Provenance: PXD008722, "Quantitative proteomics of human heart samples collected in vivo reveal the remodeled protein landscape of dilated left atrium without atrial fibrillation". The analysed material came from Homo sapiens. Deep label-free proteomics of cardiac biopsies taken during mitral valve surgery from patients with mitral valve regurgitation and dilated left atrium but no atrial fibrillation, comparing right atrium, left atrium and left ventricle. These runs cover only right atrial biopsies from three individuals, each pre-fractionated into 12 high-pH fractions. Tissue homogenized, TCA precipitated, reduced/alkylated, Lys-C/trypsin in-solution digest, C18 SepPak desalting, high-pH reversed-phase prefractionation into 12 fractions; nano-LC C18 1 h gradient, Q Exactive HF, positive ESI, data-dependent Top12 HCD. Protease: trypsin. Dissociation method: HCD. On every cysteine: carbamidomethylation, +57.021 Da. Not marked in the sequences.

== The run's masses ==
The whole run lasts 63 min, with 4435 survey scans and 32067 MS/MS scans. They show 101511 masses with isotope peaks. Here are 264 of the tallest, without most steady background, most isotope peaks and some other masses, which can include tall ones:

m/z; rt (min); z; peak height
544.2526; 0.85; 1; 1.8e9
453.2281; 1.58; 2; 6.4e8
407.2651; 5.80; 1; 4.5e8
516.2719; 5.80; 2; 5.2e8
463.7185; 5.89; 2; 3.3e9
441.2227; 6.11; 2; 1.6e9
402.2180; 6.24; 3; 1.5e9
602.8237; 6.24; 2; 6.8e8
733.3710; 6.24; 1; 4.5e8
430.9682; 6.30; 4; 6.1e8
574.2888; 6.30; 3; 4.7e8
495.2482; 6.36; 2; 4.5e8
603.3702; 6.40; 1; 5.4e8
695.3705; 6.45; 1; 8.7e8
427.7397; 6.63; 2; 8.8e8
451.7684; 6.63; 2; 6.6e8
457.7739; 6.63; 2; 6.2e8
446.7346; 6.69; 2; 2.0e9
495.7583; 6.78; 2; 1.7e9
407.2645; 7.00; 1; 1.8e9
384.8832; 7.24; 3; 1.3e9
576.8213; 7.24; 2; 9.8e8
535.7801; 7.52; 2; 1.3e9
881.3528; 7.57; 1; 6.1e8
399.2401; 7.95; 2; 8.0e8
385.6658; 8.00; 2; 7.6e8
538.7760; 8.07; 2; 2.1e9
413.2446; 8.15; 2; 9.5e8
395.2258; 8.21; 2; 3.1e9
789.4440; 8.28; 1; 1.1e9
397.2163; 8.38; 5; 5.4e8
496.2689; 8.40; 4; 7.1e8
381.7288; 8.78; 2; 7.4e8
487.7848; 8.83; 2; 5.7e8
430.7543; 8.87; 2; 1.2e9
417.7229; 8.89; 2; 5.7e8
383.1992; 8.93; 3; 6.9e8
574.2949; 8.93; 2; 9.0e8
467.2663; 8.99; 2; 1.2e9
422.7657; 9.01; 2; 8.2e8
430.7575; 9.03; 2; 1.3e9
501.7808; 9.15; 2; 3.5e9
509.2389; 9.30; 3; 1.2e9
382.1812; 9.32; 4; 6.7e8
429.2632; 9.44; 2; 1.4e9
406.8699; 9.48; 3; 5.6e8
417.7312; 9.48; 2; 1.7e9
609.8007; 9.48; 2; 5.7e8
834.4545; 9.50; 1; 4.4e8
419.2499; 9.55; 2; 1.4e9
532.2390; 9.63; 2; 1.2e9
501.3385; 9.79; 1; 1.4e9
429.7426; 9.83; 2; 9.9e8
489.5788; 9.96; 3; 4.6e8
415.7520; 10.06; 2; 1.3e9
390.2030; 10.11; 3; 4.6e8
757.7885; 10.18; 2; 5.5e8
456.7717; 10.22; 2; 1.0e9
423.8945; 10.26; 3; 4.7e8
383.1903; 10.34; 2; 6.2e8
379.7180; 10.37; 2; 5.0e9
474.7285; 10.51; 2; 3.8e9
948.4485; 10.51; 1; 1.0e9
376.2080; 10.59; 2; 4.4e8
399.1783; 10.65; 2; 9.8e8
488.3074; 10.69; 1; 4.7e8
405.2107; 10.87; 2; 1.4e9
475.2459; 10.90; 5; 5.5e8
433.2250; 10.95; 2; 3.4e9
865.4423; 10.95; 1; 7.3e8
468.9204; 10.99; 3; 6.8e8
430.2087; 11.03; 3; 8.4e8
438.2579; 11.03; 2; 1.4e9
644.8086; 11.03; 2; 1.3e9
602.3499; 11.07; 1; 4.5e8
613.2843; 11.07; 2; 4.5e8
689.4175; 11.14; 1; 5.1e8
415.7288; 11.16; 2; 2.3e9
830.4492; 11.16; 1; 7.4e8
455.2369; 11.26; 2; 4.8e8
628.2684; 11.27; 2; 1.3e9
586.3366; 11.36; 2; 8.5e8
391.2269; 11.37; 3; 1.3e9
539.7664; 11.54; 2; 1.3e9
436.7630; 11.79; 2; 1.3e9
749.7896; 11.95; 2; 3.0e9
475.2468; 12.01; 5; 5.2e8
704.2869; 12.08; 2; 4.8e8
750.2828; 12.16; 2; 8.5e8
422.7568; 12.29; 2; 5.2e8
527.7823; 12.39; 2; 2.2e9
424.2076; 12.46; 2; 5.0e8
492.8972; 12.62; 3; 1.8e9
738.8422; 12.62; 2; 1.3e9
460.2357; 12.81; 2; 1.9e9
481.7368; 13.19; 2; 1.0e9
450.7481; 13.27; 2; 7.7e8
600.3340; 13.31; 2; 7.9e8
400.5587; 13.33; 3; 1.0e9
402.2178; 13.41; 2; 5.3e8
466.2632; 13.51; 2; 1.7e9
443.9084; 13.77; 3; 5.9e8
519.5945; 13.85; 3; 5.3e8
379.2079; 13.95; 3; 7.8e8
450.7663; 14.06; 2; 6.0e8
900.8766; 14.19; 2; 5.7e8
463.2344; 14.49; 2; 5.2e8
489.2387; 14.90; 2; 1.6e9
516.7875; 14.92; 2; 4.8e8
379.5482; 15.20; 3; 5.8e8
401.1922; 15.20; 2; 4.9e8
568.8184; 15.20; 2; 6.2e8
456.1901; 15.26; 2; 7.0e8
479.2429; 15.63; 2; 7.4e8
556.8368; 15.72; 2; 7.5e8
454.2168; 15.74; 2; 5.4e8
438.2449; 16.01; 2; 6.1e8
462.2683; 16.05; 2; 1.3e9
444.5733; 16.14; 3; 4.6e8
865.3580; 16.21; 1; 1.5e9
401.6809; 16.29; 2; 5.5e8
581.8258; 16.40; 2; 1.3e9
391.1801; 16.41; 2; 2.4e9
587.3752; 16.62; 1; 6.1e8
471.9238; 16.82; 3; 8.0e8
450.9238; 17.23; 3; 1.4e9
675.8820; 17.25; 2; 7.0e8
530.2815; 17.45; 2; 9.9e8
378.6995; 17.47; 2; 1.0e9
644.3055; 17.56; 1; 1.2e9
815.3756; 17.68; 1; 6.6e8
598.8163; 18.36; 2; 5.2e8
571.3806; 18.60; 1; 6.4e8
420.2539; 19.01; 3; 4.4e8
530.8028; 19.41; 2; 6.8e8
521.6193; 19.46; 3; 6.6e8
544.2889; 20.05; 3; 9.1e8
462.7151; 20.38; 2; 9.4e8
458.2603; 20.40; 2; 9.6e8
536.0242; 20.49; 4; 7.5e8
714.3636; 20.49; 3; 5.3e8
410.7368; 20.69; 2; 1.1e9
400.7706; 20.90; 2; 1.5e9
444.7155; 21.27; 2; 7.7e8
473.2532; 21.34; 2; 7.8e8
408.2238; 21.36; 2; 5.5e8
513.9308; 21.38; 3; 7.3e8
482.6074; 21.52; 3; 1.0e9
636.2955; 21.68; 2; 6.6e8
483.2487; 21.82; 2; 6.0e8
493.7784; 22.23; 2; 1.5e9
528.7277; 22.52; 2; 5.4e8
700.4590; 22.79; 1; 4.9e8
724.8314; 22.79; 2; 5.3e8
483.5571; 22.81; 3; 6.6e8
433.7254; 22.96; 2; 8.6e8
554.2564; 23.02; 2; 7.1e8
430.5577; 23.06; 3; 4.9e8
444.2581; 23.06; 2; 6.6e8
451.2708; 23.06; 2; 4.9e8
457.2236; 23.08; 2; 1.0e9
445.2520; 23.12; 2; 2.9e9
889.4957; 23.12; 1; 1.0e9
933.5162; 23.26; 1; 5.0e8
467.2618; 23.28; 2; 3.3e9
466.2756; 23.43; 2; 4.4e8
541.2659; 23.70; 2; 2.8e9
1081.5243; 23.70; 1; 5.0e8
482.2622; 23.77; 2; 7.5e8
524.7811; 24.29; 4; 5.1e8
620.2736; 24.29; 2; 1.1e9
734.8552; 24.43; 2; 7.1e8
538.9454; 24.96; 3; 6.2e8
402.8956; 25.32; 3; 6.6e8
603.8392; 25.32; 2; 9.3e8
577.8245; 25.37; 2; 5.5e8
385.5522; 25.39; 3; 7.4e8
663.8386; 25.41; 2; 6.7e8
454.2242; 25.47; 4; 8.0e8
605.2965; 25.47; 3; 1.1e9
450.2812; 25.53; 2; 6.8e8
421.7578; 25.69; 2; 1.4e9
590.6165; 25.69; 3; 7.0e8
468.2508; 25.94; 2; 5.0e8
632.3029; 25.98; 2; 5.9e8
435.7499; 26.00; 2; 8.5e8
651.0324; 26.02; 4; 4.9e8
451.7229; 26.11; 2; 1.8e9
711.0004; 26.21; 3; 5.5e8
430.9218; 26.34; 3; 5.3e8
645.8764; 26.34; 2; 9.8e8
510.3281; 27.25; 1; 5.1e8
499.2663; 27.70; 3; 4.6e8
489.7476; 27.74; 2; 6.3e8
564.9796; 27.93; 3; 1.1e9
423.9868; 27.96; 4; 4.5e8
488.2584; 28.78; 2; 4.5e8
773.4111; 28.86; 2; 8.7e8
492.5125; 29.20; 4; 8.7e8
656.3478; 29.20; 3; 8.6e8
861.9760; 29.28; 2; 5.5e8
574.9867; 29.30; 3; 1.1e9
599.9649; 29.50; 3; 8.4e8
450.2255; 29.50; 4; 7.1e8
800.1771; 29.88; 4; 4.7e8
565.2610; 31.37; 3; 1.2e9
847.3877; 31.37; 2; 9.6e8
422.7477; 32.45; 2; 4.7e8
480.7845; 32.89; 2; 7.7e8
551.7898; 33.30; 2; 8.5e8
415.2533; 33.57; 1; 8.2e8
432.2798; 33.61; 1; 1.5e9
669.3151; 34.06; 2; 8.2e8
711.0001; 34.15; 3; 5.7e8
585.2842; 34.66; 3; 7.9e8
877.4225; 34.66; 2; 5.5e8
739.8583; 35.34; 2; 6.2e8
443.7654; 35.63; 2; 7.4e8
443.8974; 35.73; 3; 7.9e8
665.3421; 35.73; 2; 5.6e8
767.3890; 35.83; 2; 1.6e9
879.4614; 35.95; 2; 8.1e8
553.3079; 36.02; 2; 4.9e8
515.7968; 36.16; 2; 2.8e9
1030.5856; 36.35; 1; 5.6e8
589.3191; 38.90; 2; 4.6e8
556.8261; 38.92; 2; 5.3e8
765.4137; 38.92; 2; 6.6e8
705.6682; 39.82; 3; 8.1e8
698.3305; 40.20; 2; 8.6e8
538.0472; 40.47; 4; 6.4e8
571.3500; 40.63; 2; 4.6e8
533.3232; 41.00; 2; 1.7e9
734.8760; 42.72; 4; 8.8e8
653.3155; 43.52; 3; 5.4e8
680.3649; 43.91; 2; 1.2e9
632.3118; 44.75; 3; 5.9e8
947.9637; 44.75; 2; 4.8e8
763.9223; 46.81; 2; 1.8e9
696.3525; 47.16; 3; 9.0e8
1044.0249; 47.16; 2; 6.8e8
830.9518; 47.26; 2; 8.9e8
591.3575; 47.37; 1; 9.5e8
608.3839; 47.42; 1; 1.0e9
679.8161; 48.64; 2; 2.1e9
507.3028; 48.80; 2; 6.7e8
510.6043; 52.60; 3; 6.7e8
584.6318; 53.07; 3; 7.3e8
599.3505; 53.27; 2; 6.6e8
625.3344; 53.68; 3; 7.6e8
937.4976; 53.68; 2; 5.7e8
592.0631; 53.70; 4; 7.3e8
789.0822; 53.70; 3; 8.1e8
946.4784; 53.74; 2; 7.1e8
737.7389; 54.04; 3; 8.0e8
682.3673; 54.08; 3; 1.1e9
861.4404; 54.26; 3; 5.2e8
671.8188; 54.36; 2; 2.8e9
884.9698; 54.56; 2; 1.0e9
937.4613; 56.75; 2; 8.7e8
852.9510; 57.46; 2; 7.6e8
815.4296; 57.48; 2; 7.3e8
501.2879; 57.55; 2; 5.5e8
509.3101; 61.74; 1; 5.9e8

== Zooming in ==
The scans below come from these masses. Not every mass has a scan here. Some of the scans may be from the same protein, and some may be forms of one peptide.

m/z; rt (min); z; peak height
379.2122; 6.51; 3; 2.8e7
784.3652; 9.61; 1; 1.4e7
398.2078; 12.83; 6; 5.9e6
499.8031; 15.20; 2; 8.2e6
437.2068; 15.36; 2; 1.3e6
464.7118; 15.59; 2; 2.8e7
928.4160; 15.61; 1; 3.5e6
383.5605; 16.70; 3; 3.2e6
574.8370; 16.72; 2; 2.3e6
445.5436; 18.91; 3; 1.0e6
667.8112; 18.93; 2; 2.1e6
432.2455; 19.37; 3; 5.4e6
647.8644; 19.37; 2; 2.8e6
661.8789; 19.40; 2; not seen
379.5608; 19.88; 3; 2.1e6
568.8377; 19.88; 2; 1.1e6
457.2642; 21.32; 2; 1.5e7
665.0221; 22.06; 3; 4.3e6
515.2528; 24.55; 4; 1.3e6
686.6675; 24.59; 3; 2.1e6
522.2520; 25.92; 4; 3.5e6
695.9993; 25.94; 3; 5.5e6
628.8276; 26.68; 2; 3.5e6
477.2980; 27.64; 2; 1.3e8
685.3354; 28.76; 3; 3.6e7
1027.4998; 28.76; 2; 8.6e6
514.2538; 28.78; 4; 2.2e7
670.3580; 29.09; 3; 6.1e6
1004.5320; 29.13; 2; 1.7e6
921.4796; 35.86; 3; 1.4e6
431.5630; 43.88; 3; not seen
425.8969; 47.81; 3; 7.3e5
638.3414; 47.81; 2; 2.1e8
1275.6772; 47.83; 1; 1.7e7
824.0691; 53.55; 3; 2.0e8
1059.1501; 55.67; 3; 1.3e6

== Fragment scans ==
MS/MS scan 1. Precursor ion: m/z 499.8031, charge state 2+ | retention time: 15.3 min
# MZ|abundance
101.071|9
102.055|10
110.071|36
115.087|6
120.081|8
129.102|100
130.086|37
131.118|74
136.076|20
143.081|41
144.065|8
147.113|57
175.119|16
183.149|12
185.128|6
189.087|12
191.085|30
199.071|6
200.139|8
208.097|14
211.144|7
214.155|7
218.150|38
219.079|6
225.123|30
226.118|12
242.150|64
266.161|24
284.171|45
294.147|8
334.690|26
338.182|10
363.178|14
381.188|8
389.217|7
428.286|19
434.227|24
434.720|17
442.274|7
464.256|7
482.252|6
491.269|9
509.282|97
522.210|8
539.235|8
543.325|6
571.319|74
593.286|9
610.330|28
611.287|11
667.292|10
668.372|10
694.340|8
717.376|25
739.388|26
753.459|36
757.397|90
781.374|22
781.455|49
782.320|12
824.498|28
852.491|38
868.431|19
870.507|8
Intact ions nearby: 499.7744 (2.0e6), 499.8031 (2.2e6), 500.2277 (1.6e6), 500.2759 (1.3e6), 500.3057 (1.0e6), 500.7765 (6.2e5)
Peptide: ARTLEPLAK
Est. probability: 99%
Source protein: Protein CEBPZOS (CEBPZOS, A8MTT3)
Explained peaks:
ion	m/z
y1-18	129.102
b5	571.319
y1	147.113
b7	781.455
b8	852.491
y2	218.150
y1-17	130.086
a7	753.459
a8	824.498
b6(2+)	334.690
y4	428.286
imm. E	102.055
b6	668.372
y2-18	200.139
b4	442.274
a5	543.325
Probably mixed in: LQFTPQHK (2+), giving b2 242.150, y2 284.171, b3 389.217, y4 509.282, y5 610.330, y6 757.397

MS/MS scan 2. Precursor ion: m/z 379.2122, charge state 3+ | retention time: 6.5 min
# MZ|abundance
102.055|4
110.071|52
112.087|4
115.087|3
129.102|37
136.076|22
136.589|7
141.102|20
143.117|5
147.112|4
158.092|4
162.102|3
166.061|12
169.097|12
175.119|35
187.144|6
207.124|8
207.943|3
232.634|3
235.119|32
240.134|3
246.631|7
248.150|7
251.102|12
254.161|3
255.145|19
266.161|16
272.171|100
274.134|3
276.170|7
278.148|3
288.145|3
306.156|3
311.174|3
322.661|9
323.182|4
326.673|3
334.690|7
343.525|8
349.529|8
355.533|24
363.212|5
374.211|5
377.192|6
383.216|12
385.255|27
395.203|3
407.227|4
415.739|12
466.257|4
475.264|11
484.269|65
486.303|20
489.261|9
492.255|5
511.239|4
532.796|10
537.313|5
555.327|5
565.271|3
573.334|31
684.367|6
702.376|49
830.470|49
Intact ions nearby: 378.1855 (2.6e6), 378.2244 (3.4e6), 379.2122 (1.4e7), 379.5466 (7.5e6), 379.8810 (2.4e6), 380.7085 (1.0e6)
Peptide: APHKESTLPR
Est. probability: 99%
Source protein: MICOS complex subunit MIC25 (CHCHD6, Q9BRQ6)
Explained peaks:
ion	m/z
y2	272.171
y8(2+)	484.269
imm. H	110.071
y7	830.470
y6	702.376
y1	175.119
internal-PH	235.119
y5	573.334
y3	385.255
y9(3+)	355.533
a2	141.102
y4	486.303
y2-17	255.145
internal-HK	266.161
b2	169.097
y7(2+)	415.739
y8-18(2+)	475.264
y9(2+)	532.796
internal-PH-28	207.124
y2(2+)	136.589
internal-HKE-18	377.192
y6-18	684.367
y5-18	555.327
internal-PHK	363.212
internal-PHKE	492.255
imm. R-17	112.087
y8(3+)	323.182
y1-17	158.092
y7-17(2+)	407.227
imm. E	102.055
b3-18	288.145
internal-HKE	395.203
b3	306.156
y2-18	254.161

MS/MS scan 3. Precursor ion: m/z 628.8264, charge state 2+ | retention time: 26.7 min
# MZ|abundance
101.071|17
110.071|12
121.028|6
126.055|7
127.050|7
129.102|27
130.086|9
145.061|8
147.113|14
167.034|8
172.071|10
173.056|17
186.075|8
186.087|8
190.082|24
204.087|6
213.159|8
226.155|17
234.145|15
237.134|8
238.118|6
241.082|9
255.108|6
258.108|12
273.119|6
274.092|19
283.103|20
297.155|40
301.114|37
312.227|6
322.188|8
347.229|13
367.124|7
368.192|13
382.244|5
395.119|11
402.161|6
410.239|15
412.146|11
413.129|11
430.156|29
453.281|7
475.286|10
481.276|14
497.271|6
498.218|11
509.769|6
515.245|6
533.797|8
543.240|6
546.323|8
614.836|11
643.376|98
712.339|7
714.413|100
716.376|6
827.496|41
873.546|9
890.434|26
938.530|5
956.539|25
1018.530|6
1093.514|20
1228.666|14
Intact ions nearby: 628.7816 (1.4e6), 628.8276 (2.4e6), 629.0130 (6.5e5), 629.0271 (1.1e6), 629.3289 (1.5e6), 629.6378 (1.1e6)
Peptide: N(+0.98)GQEIAPAQISK
Est. probability: 95%
Source protein: Isoform 4 of Microtubule-associated protein 4 (MAP4, P27816-4)
Explained peaks:
ion	m/z
y7	714.413
y6	643.376
y8	827.496
internal-PAQ	297.155
b3	301.114
b4	430.156
y1-18	129.102
y9	956.539
b11-17	1093.514
b3-18	283.103
imm. Q	101.071
b2	173.056
y2	234.145
internal-PAQI	410.239
y1	147.113
y3	347.229
internal-APAQ	368.192
internal-QE	258.108
b4-18	412.146
b4-17	413.129
y4	475.286
y1-17	130.086
y5	546.323
internal-GQ	186.087
y6(2+)	322.188
a2	145.061
y10-18(2+)	533.797
internal-PAQIS	497.271
b5	543.240
a3	273.119
a5	515.245
a4	402.161
y9-18	938.530

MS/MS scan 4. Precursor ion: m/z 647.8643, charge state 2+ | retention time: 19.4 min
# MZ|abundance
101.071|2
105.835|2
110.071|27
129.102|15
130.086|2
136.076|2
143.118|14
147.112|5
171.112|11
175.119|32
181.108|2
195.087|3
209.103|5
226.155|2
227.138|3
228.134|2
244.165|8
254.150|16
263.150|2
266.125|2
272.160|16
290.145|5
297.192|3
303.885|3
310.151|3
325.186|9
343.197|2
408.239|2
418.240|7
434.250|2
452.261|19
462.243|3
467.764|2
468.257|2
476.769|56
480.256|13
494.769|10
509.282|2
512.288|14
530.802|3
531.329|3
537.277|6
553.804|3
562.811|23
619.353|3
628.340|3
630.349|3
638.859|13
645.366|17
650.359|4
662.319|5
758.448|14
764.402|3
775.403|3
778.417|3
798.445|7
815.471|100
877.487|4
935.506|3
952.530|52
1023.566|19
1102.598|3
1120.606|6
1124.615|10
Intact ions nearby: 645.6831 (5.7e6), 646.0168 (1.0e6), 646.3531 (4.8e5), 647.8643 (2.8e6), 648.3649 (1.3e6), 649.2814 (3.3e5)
Peptide: GLTAHGINIKDR
Est. probability: 99%
Source protein: Probable cysteine--tRNA ligase, mitochondrial (CARS2, Q9HA77)
Explained peaks:
ion	m/z
y7	815.471
y8(2+)	476.769
y8	952.530
y1	175.119
imm. H	110.071
y10(2+)	562.811
a5	452.261
y9	1023.566
y5	645.366
b3-18	254.150
b3	272.160
y9(2+)	512.288
a2	143.118
y6	758.448
prec-18(2+)	638.859
b5	480.256
b2	171.112
y10	1124.615
b4-18	325.186
a3	244.165
y3	418.240
y7-17	798.445
b6	537.277
b11	1120.606
y2	290.145
internal-AH	209.103
b7	650.359
b9	877.487
internal-HG	195.087
internal-TAH	310.151
b8	764.402
y10-18(2+)	553.804
b5-18	462.243
y4	531.329
y8-17	935.506
b11-18	1102.598
y5-17	628.340
y11(2+)	619.353
y7(2+)	408.239
y8-17(2+)	468.257
internal-AHG	266.125
internal-IN	228.134
b4	343.197
internal-AH-28	181.108
a6	509.282
y8-18(2+)	467.764

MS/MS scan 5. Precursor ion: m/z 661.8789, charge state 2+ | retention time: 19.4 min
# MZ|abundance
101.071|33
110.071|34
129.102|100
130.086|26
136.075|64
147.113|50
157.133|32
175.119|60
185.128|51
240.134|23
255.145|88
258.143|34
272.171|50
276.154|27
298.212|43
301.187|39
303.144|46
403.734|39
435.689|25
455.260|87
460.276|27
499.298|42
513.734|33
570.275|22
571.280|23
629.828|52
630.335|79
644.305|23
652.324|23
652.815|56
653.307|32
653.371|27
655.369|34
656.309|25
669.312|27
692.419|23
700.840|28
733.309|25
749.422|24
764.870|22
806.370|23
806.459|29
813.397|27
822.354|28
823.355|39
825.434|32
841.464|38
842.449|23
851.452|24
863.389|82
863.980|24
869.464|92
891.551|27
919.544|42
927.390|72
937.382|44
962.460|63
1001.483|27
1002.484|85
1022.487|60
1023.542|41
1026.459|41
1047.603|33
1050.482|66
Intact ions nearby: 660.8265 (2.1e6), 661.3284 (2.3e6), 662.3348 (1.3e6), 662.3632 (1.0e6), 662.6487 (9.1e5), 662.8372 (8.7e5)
Peptide: TRHLALNLQEK
Est. probability: 90%
Source protein: Structural maintenance of chromosomes protein 1A (SMC1A, Q14683)
Explained peaks:
ion	m/z
y1-18	129.102
y1	147.113
b8	919.544
b7(2+)	403.734
y2-18	258.143
imm. H	110.071
b9	1047.603
imm. Q	101.071
b7	806.459
y2	276.154
b8(2+)	460.276
prec-17(2+)	653.371
a8	891.551
y1-17	130.086
b6	692.419

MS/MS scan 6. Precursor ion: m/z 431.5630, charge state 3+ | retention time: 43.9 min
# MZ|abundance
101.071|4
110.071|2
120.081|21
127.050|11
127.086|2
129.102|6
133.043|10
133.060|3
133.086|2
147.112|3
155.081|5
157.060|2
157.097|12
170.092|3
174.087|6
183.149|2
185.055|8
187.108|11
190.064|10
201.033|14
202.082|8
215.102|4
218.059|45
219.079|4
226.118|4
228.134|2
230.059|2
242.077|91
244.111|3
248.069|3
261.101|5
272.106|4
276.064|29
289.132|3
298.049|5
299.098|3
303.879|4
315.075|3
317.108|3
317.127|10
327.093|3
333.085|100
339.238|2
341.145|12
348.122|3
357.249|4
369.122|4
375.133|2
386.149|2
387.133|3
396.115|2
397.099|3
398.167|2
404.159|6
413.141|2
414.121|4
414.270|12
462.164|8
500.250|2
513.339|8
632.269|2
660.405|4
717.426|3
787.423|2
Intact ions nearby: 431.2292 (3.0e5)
Peptide: M(+15.99)AENLGFVGPLK via the M+1 peak
Est. probability: 90%
Source protein: Succinate--CoA ligase [GDP-forming] subunit beta, mitochondrial (SUCLG2, Q96I99)
Explained peaks:
ion	m/z
imm. F	120.081
y4	414.270
y5	513.339
b4	462.164
y1-18	129.102
b2-64	155.081
y3	357.249
b2	219.079
y6	660.405
y7	717.426
y1	147.112
b3	348.122
y3-18	339.238
b4-64	398.167
b6	632.269

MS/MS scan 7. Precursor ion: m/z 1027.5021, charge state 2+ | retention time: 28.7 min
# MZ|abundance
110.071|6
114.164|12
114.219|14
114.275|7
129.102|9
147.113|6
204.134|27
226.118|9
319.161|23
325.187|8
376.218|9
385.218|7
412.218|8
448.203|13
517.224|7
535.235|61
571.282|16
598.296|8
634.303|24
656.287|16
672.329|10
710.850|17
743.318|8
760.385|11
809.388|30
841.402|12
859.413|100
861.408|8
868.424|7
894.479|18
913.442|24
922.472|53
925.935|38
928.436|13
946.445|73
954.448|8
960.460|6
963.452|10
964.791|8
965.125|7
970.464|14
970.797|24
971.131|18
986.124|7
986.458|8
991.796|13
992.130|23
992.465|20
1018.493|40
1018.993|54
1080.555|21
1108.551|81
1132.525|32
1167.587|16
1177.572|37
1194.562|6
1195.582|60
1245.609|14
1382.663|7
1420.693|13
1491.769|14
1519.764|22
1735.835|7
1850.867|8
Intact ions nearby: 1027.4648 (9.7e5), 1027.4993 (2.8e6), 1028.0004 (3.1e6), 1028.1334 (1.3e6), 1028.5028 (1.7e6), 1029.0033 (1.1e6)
Peptide: IDRGETHLWSPQVSEDGK
Est. probability: 99%
Source protein: PDZ and LIM domain protein 3 (PDLIM3, Q53GG5)
Explained peaks:
ion	m/z
y8	859.413
b9	1108.551
y9	946.445
y5	535.235
b10	1195.582
prec-17(2+)	1018.993
b8	922.472
prec-18(2+)	1018.493
b16(2+)	925.935
b10-18	1177.572
y10	1132.525
b7	809.388
y2	204.134
y6	634.303
y16(2+)	913.442
y3	319.161
b13	1519.764
a9	1080.555
a8	894.479
b12(2+)	710.850
b5	571.282
a10	1167.587
internal-PQVSED	656.287
y11	1245.609
a13	1491.769
y9-18	928.436
b12	1420.693
y4	448.203
y8-18	841.402
b13(2+)	760.385
b6	672.329
y1-18	129.102
internal-PQ	226.118
internal-SPQV	412.218
internal-PQV	325.187
b17(2+)	954.448
b10(2+)	598.296
b16	1850.867
y12	1382.663
b3	385.218
b15	1735.835
y5-18	517.224
b15(2+)	868.424
y1	147.113
imm. H	110.071

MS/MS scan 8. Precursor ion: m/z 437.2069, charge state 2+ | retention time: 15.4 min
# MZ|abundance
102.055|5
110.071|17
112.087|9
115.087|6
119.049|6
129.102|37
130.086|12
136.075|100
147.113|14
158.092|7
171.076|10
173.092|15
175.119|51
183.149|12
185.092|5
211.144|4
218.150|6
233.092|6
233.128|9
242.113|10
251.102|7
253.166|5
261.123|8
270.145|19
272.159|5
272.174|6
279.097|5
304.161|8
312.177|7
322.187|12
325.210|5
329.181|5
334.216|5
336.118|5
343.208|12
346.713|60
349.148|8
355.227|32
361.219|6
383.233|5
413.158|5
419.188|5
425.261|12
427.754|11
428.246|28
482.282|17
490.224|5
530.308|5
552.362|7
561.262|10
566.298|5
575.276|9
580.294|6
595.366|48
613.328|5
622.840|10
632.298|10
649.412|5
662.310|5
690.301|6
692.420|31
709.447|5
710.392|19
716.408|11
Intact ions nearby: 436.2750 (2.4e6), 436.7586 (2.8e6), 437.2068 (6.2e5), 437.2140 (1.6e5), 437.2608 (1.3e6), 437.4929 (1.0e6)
Peptide: (+42.01)-GAAAAEADR
Est. probability: 90%
Source protein: RNA-binding protein 7 (RBM7, Q9Y580)
Explained peaks:
ion	m/z
y1	175.119
y6	632.298
y5	561.262
b2	171.076
b3	242.113
imm. R-17	112.087
y1-17	158.092
imm. E	102.055
y4	490.224

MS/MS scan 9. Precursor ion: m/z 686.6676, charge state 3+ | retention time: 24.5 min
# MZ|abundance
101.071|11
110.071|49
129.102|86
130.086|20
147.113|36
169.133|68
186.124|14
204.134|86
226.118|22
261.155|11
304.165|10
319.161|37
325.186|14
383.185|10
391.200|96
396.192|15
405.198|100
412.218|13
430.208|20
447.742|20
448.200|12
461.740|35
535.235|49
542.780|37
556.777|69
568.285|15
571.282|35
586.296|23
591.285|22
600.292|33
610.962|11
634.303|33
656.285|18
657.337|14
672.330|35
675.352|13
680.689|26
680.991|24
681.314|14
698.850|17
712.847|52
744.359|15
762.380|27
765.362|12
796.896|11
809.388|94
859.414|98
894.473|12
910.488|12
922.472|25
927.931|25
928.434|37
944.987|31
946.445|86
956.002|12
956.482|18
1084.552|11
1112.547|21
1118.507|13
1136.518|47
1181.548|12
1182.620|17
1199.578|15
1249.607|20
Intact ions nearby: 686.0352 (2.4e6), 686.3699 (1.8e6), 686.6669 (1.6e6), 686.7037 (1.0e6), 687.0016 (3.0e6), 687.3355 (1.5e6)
Relative to scan 7, the neutral mass is about 3.99 Da heavier. Shared peaks include scan 7's y1, y2, y3, y4, y5, y6, y8 and y9. Moved by the same mass, divided by the ion's charge: scan 7's b9 to 1112.547, b10 to 1199.578, b10(2+) to 600.292, b12(2+) to 712.847, b13(2+) to 762.380.
Peptide: IDRGETHLW(+3.99)SPQVSEDGK
Est. probability: 90%
Source protein: PDZ and LIM domain protein 3 (PDLIM3, Q53GG5)
Explained peaks:
ion	m/z
b7(2+)	405.198
y8	859.414
b7	809.388
y1-18	129.102
y2	204.134
y9	946.445
b9(2+)	556.777
b12(2+)	712.847
y5	535.235
imm. H	110.071
y10	1136.518
y9-18	928.434
y3	319.161
y1	147.113
b6	672.330
b8(2+)	461.740
b5	571.282
y6	634.303
b10(2+)	600.292
b13(2+)	762.380
b16(2+)	927.931
b8	922.472
prec-17(3+)	680.991
internal-PQ	226.118
b10-18(2+)	591.285
b9	1112.547
y1-17	130.086
y11	1249.607
y8(2+)	430.208
internal-PQVSED	656.285
b7-18(2+)	396.192
b10	1199.578
y13(2+)	744.359
y2-18	186.124
internal-PQV	325.186
y10-18	1118.507
internal-SPQV	412.218
a8	894.473
y4	448.200
a9	1084.552
imm. Q	101.071
b14-18(2+)	796.896
internal-LW(+3.99)	304.165

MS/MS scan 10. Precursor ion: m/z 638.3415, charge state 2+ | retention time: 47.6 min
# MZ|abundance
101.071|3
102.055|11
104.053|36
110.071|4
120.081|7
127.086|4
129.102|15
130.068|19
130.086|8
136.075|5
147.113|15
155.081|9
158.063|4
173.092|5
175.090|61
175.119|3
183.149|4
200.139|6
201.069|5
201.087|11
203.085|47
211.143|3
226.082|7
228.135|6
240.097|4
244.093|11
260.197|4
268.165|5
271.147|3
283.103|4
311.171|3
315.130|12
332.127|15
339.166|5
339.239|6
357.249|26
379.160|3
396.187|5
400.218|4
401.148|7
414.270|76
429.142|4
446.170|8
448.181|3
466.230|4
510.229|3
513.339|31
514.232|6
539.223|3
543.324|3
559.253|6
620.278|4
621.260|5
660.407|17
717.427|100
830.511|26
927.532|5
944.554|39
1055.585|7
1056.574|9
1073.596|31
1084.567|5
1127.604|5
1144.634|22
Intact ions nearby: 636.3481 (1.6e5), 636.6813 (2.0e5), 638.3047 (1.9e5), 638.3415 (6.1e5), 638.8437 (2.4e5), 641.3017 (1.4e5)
Peptide: MAENLGFVGPLK
Est. probability: 99%
Source protein: Succinate--CoA ligase [GDP-forming] subunit beta, mitochondrial (SUCLG2, Q96I99)
Explained peaks:
ion	m/z
y7	717.427
y4	414.270
a2	175.090
b2	203.085
y9	944.554
imm. M	104.053
y10	1073.596
y5	513.339
y8	830.511
y3	357.249
y11	1144.634
y6	660.407
y1	147.113
b3	332.127
y1-18	129.102
internal-AEN	315.130
internal-EN	244.093
internal-AE	201.087
imm. E	102.055
y10-17	1056.574
internal-GP	155.081
b4	446.170
y1-17	130.086
y10-18	1055.585
internal-EN-18	226.082
imm. F	120.081
y3-18	339.239
b5	559.253
internal-NL-28	200.139
internal-NL	228.135
internal-GPL	268.165
internal-AE-28	173.092
y11-17	1127.604
y9-17	927.532
y2	260.197
b4-17	429.142
internal-PL-28	183.149
internal-GP-28	127.086
internal-PL	211.143

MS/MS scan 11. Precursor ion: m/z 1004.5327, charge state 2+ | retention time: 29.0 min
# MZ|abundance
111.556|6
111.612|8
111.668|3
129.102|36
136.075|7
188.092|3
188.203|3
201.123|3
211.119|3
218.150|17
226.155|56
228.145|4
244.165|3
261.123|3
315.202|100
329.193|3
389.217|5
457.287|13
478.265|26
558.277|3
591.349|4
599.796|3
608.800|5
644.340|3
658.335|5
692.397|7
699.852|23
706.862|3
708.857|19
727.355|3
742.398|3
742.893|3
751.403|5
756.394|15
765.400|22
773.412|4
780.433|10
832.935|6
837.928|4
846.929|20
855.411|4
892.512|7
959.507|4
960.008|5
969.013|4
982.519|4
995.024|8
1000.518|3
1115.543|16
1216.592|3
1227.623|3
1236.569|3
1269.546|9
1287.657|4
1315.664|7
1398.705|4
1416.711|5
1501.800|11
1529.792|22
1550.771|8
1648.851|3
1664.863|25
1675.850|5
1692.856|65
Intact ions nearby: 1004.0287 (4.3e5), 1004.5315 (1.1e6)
Peptide: ARTKPPEGYDTVTLYPKA via the M+1 peak
Est. probability: 99%
Source protein: PDZ and LIM domain protein 3 (PDLIM3, Q53GG5)
Explained peaks:
ion	m/z
y3	315.202
b15	1692.856
internal-KP	226.155
y4	478.265
a15	1664.863
b13-18(2+)	699.852
b14(2+)	765.400
b14	1529.792
b15(2+)	846.929
b13(2+)	708.857
y2	218.150
b10	1115.543
b14-18(2+)	756.394
b4	457.287
a14	1501.800
b7	780.433
y14	1550.771
prec-18(2+)	995.024
y6	692.397
y8	892.512
b12	1315.664
imm. Y	136.075
b12(2+)	658.335
b17(2+) isotope	960.008
b11(2+)	608.800
b13	1416.711
internal-YPK	389.217
b15-18(2+)	837.928
b13-18	1398.705
y5	591.349
b2	228.145
b17(2+)	959.507
b11	1216.592
internal-YP	261.123
y11	1227.623
b3	329.193
b2-17	211.119
b10(2+)	558.277
b9	1000.518
y2-17	201.123
b11-18(2+)	599.796

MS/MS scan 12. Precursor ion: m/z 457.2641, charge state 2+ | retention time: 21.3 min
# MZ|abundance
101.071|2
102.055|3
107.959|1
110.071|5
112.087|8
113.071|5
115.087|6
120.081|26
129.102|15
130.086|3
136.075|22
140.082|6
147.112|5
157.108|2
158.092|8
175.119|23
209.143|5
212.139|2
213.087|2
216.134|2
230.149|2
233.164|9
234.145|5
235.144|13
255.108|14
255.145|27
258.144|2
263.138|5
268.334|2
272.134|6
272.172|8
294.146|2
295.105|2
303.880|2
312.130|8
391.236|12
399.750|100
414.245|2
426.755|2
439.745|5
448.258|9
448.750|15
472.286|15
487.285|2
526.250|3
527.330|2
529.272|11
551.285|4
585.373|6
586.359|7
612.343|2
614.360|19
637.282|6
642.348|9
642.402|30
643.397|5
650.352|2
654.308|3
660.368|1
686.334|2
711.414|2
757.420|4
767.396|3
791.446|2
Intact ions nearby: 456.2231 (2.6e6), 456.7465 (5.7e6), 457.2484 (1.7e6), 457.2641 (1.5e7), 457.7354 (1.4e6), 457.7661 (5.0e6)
Peptide: DRGLSIPR
Est. probability: 99%
Source protein: U6 snRNA-associated Sm-like protein LSm1 (LSM1, O15116)
Explained peaks:
ion	m/z
y7(2+)	399.750
y2-17	255.145
y1	175.119
a6	614.360
prec-17(2+)	448.750
y4	472.286
b2-17	255.108
y7-17(2+)	391.236
b5	529.272
b6	642.348
prec-18(2+)	448.258
imm. R-17	112.087
y2	272.172
y1-17	158.092
b3-17	312.130
b2	272.134
y5	585.373
internal-GLS	258.144
internal-RGLS	414.245
y1-18	157.108

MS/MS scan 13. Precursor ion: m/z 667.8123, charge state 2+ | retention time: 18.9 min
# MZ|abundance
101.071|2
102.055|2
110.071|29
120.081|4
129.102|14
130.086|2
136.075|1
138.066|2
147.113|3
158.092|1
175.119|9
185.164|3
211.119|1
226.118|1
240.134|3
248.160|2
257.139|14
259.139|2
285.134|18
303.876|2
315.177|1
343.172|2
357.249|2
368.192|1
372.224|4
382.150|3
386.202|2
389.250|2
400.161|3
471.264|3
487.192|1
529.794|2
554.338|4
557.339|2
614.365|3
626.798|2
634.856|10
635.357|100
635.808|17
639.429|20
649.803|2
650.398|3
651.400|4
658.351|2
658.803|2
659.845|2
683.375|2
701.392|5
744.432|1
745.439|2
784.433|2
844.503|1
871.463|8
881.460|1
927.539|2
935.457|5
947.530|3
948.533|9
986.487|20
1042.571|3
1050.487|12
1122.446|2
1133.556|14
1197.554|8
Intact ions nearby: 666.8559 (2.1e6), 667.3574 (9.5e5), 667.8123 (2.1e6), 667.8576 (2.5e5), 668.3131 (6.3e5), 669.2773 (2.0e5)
Peptide: HFN(+0.98)SM(+15.99)SGPATLR
Est. probability: 99%
Source protein: Acyl-coenzyme A thioesterase 9, mitochondrial (ACOT9, Q9Y305)
Explained peaks:
ion	m/z
imm. H	110.071
y10-64	986.487
b2	285.134
prec-64(2+)	635.808
a2	257.139
y11-64	1133.556
y10	1050.487
y1	175.119
y9-64	871.463
y11	1197.554
y7	701.392
y9	935.457
imm. F	120.081
y3-17	372.224
y6	614.365
b3-18	382.150
b3	400.161
y8-64	784.433
prec-18(2+)	658.803
y5	557.339
y3	389.250
internal-GPA	226.118
y1-17	158.092
b4	487.192

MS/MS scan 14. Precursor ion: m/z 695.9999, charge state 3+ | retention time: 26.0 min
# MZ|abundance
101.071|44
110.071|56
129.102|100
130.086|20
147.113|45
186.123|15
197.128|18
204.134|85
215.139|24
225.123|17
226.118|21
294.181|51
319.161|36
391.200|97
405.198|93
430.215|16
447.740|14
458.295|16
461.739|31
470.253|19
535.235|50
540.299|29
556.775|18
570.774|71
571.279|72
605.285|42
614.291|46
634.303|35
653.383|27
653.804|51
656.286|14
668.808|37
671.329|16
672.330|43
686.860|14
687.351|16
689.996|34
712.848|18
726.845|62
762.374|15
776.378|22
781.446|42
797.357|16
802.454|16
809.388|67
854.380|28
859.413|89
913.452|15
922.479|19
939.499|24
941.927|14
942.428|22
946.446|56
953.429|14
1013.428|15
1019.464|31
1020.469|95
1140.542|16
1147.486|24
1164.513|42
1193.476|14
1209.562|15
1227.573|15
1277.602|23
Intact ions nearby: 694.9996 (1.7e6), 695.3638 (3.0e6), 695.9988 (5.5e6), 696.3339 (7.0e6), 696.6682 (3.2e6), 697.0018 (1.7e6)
Against scan 7, this peptide measures about 31.99 Da heavier. Recurring here: that scan's b8, y1, y2, y3, y5, y6, y8 and y9. Moved by the same mass, divided by the ion's charge: that scan's b9 to 1140.542, b10 to 1227.573, b10(2+) to 614.291, b12(2+) to 726.845, b13(2+) to 776.378.
Peptide: IDRGETHLW(+31.99)SPQVSEDGK
Est. probability: 90%
Source protein: PDZ and LIM domain protein 3 (PDLIM3, Q53GG5)
Explained peaks:
ion	m/z
y1-18	129.102
b7(2+)	405.198
y8	859.413
y2	204.134
b5	571.279
b9(2+)	570.774
b7	809.388
b12(2+)	726.845
imm. H	110.071
y9	946.446
y5	535.235
b10(2+)	614.291
y1	147.113
imm. Q	101.071
b6	672.330
y10	1164.513
b10-18(2+)	605.285
y3	319.161
y6	634.303
prec-18(3+)	689.996
b8(2+)	461.739
y10-17	1147.486
y11	1277.602
b13(2+)	776.378
b16(2+) isotope	942.428
internal-PQ	226.118
y1-17	130.086
b8	922.479
b9	1140.542
y8(2+)	430.215
b10-18	1209.562
b10	1227.573
y2-18	186.123
b16(2+)	941.927
internal-PQVSED	656.286

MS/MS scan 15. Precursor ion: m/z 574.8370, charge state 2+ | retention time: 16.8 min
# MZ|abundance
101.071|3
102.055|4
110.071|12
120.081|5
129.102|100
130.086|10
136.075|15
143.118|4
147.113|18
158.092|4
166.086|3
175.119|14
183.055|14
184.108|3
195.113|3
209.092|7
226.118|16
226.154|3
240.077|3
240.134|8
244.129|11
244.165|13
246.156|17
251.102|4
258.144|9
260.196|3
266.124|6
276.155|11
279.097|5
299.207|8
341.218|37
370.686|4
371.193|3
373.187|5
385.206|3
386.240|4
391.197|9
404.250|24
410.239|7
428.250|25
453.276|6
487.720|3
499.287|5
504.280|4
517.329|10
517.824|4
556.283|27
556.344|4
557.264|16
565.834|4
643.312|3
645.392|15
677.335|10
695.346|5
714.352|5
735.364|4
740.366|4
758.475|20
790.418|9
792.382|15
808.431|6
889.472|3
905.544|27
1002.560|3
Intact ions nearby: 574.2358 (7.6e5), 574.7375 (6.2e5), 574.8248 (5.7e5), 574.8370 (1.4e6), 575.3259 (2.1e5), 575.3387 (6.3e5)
Peptide: DKFLKEQIK
Est. probability: 99%
Source protein: Lupus La protein (SSB, P05455)
Explained peaks:
ion	m/z
y1-18	129.102
y7	905.544
y6	758.475
y1	147.113
b2-18	226.118
y5	645.392
b2	244.129
y1-17	130.086
b3	391.197
y7(2+)	453.276
imm. F	120.081
b3-18	373.187
y4-18	499.287
b4	504.280
imm. E	102.055
prec-18(2+)	565.834
imm. Q	101.071
b8	1002.560
y2	260.196
b7	889.472
internal-EQI	371.193

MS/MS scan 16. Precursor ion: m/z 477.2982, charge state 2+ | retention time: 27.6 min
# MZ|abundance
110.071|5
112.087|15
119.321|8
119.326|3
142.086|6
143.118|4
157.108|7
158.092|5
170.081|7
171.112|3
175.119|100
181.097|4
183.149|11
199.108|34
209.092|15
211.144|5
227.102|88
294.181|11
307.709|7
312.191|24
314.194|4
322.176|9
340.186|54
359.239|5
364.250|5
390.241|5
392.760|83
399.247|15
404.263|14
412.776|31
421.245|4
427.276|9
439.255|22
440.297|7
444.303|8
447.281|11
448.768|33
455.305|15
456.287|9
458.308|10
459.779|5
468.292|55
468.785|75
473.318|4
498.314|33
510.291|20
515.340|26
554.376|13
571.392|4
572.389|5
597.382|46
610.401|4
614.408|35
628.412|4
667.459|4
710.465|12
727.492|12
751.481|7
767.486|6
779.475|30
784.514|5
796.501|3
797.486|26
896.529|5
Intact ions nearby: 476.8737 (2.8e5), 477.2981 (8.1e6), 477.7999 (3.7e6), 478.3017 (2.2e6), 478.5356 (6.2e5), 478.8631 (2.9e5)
Peptide: none found

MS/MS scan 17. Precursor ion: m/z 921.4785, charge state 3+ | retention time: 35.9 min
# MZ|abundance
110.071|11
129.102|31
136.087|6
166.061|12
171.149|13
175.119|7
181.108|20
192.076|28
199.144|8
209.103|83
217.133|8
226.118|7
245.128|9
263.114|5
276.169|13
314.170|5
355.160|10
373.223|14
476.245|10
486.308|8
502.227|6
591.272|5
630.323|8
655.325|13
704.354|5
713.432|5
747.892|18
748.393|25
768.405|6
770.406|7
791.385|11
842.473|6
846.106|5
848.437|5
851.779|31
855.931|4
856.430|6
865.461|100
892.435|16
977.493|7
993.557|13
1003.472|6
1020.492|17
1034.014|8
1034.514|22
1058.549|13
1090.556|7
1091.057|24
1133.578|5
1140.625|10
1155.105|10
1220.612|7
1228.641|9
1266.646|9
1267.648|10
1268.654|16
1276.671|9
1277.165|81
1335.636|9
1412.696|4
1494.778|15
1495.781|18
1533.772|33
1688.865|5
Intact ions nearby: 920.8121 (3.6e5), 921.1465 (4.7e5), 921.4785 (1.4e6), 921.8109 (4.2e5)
Peptide: AHPFKINLESEPQEFKPIGTAHNR via the M+2 peak
Est. probability: 85%
Source protein: a variant or close relative of PDZ and LIM domain protein 3 (PDLIM3, Q53GG5)
Explained peaks:
ion	m/z
y8	865.461
b2	209.103
y22(2+) isotope	1277.165
y13(2+) isotope	748.393
y19(2+) isotope	1091.057
y18(2+) isotope	1034.514
a2	181.108
y13 isotope	1495.781
y13(2+)	747.892
y13	1494.778
internal-PFK	373.223
y9	993.557
y6	655.325
imm. H	110.071
internal-EPQ	355.160
y22-18(2+)	1267.648
y10	1140.625
y22(2+)	1276.671
b11	1266.646
internal-PFKI	486.308
y18(2+)	1034.014
internal-PQEFK	630.323
y19(2+)	1090.556
y1	175.119
y15(2+) isotope	856.430
y7	768.405
internal-PQEF	502.227
internal-PFKINL	713.432
y8-17	848.437
y15(2+)	855.931

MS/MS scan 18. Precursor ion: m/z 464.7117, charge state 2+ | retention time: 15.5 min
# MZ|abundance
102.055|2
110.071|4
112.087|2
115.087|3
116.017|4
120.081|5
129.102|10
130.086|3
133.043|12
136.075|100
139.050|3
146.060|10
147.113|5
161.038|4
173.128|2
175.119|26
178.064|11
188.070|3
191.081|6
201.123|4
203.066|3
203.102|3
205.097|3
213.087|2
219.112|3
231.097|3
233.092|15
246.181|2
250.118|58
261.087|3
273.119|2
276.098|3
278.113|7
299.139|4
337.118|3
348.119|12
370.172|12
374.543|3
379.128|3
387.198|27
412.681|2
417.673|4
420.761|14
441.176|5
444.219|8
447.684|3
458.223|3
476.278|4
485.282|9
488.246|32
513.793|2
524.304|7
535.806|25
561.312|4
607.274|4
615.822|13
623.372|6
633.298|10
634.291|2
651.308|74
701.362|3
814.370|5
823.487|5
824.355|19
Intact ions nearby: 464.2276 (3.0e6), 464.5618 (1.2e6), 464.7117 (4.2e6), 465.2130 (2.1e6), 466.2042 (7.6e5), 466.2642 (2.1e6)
Peptide: NYYTPDR
Est. probability: 99%
Source protein: Mitochondrial-processing peptidase subunit alpha (PMPCA, Q10713)
Explained peaks:
ion	m/z
imm. Y	136.075
y5	651.308
a2	250.118
y4	488.246
y3	387.198
y1	175.119
y3-17	370.172
y5-18	633.298
b2	278.113
y6	814.370
b3	441.176
b2-17	261.087
internal-PD	213.087
imm. R-17	112.087
y2-17	273.119

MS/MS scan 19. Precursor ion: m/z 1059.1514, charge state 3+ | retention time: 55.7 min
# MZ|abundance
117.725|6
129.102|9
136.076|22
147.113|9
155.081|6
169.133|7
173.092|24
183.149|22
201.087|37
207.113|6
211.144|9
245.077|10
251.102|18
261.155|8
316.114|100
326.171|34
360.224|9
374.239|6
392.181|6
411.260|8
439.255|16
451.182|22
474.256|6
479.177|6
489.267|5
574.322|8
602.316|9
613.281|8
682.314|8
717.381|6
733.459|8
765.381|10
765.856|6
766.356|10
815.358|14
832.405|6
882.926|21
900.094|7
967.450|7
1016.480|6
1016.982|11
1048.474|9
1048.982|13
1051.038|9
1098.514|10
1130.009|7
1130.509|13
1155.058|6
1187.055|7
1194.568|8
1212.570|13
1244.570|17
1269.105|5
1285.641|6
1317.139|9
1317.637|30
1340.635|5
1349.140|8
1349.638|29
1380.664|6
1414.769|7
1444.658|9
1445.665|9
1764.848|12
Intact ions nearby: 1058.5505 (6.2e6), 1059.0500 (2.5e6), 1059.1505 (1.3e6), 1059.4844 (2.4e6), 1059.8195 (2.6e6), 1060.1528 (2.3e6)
Peptide: AEDYPIDLYYLM(+15.99)DLSYSM(+15.99)KDDLENVK
Est. probability: 90%
Source protein: Integrin beta-1 (ITGB1, P05556)
Explained peaks:
ion	m/z
b3	316.114
b2	201.087
internal-PID	326.171
a2	173.092
a4	451.182
imm. Y	136.076
internal-PIDL	439.255
y18(2+) isotope	1130.509
y17(2+) isotope	1048.982
y17-64(2+) isotope	1016.982
internal-PIDLYY	765.381
y3	360.224
y1	147.113
y1-18	129.102
y12 isotope	1445.665
y12	1444.658
y17(2+)	1048.474
internal-PIDLY	602.316
y22-64(2+)	1317.139
y22(2+)	1349.140
y10	1194.568
y18(2+)	1130.009
y7	832.405
internal-DLY	392.181
y17-64(2+)	1016.480
y6	717.381
b4	479.177
y12-64	1380.664
y22-17(2+)	1340.635
y4	489.267

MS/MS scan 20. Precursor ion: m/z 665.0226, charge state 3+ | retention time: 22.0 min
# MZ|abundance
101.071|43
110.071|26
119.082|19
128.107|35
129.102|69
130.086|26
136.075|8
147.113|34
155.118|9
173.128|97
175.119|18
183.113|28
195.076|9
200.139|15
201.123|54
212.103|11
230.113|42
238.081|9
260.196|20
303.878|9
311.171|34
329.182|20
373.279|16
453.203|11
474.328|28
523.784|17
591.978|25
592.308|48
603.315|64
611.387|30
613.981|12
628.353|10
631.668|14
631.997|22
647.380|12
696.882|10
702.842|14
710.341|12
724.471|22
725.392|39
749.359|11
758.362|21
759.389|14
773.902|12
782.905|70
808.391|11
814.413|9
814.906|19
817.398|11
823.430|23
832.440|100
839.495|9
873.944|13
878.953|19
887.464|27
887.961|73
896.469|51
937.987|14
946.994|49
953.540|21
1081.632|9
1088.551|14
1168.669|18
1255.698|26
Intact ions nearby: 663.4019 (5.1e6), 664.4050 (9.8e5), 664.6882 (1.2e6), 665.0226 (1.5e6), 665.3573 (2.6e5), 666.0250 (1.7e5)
Peptide: VTQVDGHSSKNDIHTLLK via the M+1 peak
Est. probability: 99%
Source protein: Eukaryotic translation elongation factor 1 epsilon-1 (EEF1E1, O43324)
Explained peaks:
ion	m/z
y15(2+)	832.440
a2	173.128
y16-17(2+)	887.961
y14(2+)	782.905
y1-18	129.102
b2	201.123
y16(2+)	896.469
y17(2+)	946.994
imm. Q	101.071
internal-TQ	230.113
y13(2+)	725.392
b3-18	311.171
y1	147.113
y5	611.387
y4	474.328
b2-18	183.113
y16-18(2+)	887.464
imm. H	110.071
y11	1255.698
y1-17	130.086
y15-18(2+)	823.430
y17(3+) isotope	631.997
y6	724.471
y8	953.540
b3	329.182
y2	260.196
y10	1168.669
y3	373.279
y17-18(2+)	937.987
y17(3+)	631.668
y14-18(2+)	773.902
internal-TQ-18	212.103
y12(2+)	696.882
y11(2+)	628.353
y9	1081.632
y7	839.495

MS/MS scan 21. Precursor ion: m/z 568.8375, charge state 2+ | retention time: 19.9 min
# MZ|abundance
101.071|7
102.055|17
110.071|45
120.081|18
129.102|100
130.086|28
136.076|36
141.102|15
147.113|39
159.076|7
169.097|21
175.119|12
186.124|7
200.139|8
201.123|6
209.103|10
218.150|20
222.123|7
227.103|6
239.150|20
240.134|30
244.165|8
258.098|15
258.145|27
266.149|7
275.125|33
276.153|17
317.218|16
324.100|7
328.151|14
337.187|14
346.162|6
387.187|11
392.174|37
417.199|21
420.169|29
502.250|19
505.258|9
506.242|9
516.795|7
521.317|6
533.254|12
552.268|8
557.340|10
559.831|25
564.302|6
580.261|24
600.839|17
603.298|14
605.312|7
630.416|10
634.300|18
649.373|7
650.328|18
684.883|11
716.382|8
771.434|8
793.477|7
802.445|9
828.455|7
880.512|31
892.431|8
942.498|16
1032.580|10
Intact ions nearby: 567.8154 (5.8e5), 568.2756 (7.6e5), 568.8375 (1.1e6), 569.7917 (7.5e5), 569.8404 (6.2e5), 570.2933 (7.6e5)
Peptide: QKSYTLVVAK
Est. probability: 99%
Source protein: Band 4.1-like protein 2 (EPB41L2, O43491)
Explained peaks:
ion	m/z
y1-18	129.102
y1	147.113
imm. Y	136.076
y8	880.512
b2-17	240.134
y1-17	130.086
prec-18(2+)	559.831
y2	218.150
b2-18	239.150
y3	317.218
y6	630.416
b7-18	802.445
y2-18	200.139
a1	101.071
y7	793.477
y2-17	201.123

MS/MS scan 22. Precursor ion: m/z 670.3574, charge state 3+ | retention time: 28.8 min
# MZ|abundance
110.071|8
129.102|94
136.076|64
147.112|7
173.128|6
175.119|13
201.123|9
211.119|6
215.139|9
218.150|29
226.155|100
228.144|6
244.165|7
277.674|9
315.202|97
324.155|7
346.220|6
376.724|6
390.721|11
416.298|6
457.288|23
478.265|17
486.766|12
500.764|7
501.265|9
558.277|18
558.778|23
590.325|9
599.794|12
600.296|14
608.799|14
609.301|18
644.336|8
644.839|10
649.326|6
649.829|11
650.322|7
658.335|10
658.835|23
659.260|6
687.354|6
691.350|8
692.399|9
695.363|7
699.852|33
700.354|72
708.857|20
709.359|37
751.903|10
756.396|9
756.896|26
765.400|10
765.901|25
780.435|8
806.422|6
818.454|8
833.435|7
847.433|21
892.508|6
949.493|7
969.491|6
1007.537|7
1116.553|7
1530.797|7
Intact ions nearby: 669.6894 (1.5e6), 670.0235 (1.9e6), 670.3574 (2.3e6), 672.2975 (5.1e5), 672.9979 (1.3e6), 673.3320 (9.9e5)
Peptide: ARTKPPEGYDTVTLYPKA via the M+2 peak
Est. probability: 99%
Source protein: PDZ and LIM domain protein 3 (PDLIM3, Q53GG5)
Explained peaks:
ion	m/z
internal-KP	226.155
y3	315.202
b13-18(2+) isotope	700.354
imm. Y	136.076
b13(2+) isotope	709.359
b13-18(2+)	699.852
y2	218.150
b14-18(2+) isotope	756.896
b14(2+) isotope	765.901
b12(2+) isotope	658.835
b10(2+) isotope	558.778
b4	457.288
b13(2+)	708.857
b11(2+) isotope	609.301
b10(2+)	558.277
y4	478.265
b11(2+)	608.799
b11-18(2+) isotope	600.296
b11-18(2+)	599.794
b12-18(2+) isotope	649.829
b7(2+)	390.721
b12(2+)	658.335
b14(2+)	765.400
y2-17	201.123
b5(2+)	277.674
internal-TL	215.139
y6	692.399
b9(2+) isotope	501.265
b14-18(2+)	756.396
b7	780.435
b9(2+)	500.764
y9	1007.537
internal-PPE	324.155
b12-18(2+)	649.326
b2-17	211.119
b2	228.144
y8	892.508

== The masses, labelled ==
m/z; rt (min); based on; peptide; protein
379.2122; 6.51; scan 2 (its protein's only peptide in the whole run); APHKESTLPR; CHCHD6 (rests on one peptide)
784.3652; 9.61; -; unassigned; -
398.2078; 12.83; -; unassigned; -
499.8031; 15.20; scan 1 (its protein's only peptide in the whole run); ARTLEPLAK; CEBPZOS (rests on one peptide)
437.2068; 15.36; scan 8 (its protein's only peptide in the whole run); (+42.01)-GAAAAEADR; RBM7 (rests on one peptide)
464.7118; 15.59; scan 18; NYYTPDR; PMPCA
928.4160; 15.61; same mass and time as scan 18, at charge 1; NYYTPDR; PMPCA
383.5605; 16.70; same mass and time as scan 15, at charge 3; DKFLKEQIK; SSB
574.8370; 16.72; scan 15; DKFLKEQIK; SSB
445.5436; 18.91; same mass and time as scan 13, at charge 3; HFN(+0.98)SM(+15.99)SGPATLR; ACOT9
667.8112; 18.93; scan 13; HFN(+0.98)SM(+15.99)SGPATLR; ACOT9
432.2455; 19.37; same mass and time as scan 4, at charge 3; GLTAHGINIKDR; CARS2
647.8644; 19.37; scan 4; GLTAHGINIKDR; CARS2
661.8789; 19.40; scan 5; TRHLALNLQEK; SMC1A
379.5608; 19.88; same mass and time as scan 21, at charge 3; QKSYTLVVAK; EPB41L2
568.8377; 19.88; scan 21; QKSYTLVVAK; EPB41L2
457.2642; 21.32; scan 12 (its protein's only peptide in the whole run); DRGLSIPR; LSM1 (rests on one peptide)
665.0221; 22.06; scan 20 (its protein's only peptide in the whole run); VTQVDGHSSKNDIHTLLK via the M+1 peak; EEF1E1 (rests on one peptide)
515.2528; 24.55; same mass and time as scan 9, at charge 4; IDRGETHLW(+3.99)SPQVSEDGK; PDLIM3
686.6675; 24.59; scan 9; IDRGETHLW(+3.99)SPQVSEDGK; PDLIM3
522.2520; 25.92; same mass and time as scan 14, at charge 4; IDRGETHLW(+31.99)SPQVSEDGK; PDLIM3
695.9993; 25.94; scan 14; IDRGETHLW(+31.99)SPQVSEDGK; PDLIM3
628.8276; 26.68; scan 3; N(+0.98)GQEIAPAQISK; MAP4
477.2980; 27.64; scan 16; unassigned; -
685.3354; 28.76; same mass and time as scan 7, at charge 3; IDRGETHLWSPQVSEDGK; PDLIM3
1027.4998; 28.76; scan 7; IDRGETHLWSPQVSEDGK; PDLIM3
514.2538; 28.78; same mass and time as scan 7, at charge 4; IDRGETHLWSPQVSEDGK; PDLIM3
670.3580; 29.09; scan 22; ARTKPPEGYDTVTLYPKA via the M+2 peak; PDLIM3
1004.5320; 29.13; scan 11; ARTKPPEGYDTVTLYPKA via the M+1 peak; PDLIM3
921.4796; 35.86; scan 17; AHPFKINLESEPQEFKPIGTAHNR via the M+2 peak; a variant or close relative of PDLIM3
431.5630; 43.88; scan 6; M(+15.99)AENLGFVGPLK via the M+1 peak; SUCLG2
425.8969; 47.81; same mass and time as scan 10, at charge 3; MAENLGFVGPLK; SUCLG2
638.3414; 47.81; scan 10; MAENLGFVGPLK; SUCLG2
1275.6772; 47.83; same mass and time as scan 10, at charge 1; MAENLGFVGPLK; SUCLG2
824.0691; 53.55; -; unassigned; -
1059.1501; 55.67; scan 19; AEDYPIDLYYLM(+15.99)DLSYSM(+15.99)KDDLENVK; ITGB1

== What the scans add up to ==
- Scans 7, 9, 11, 14, 17 and 22: 3 peptides of PDZ and LIM domain protein 3 (PDLIM3, Q53GG5) or of its close relatives.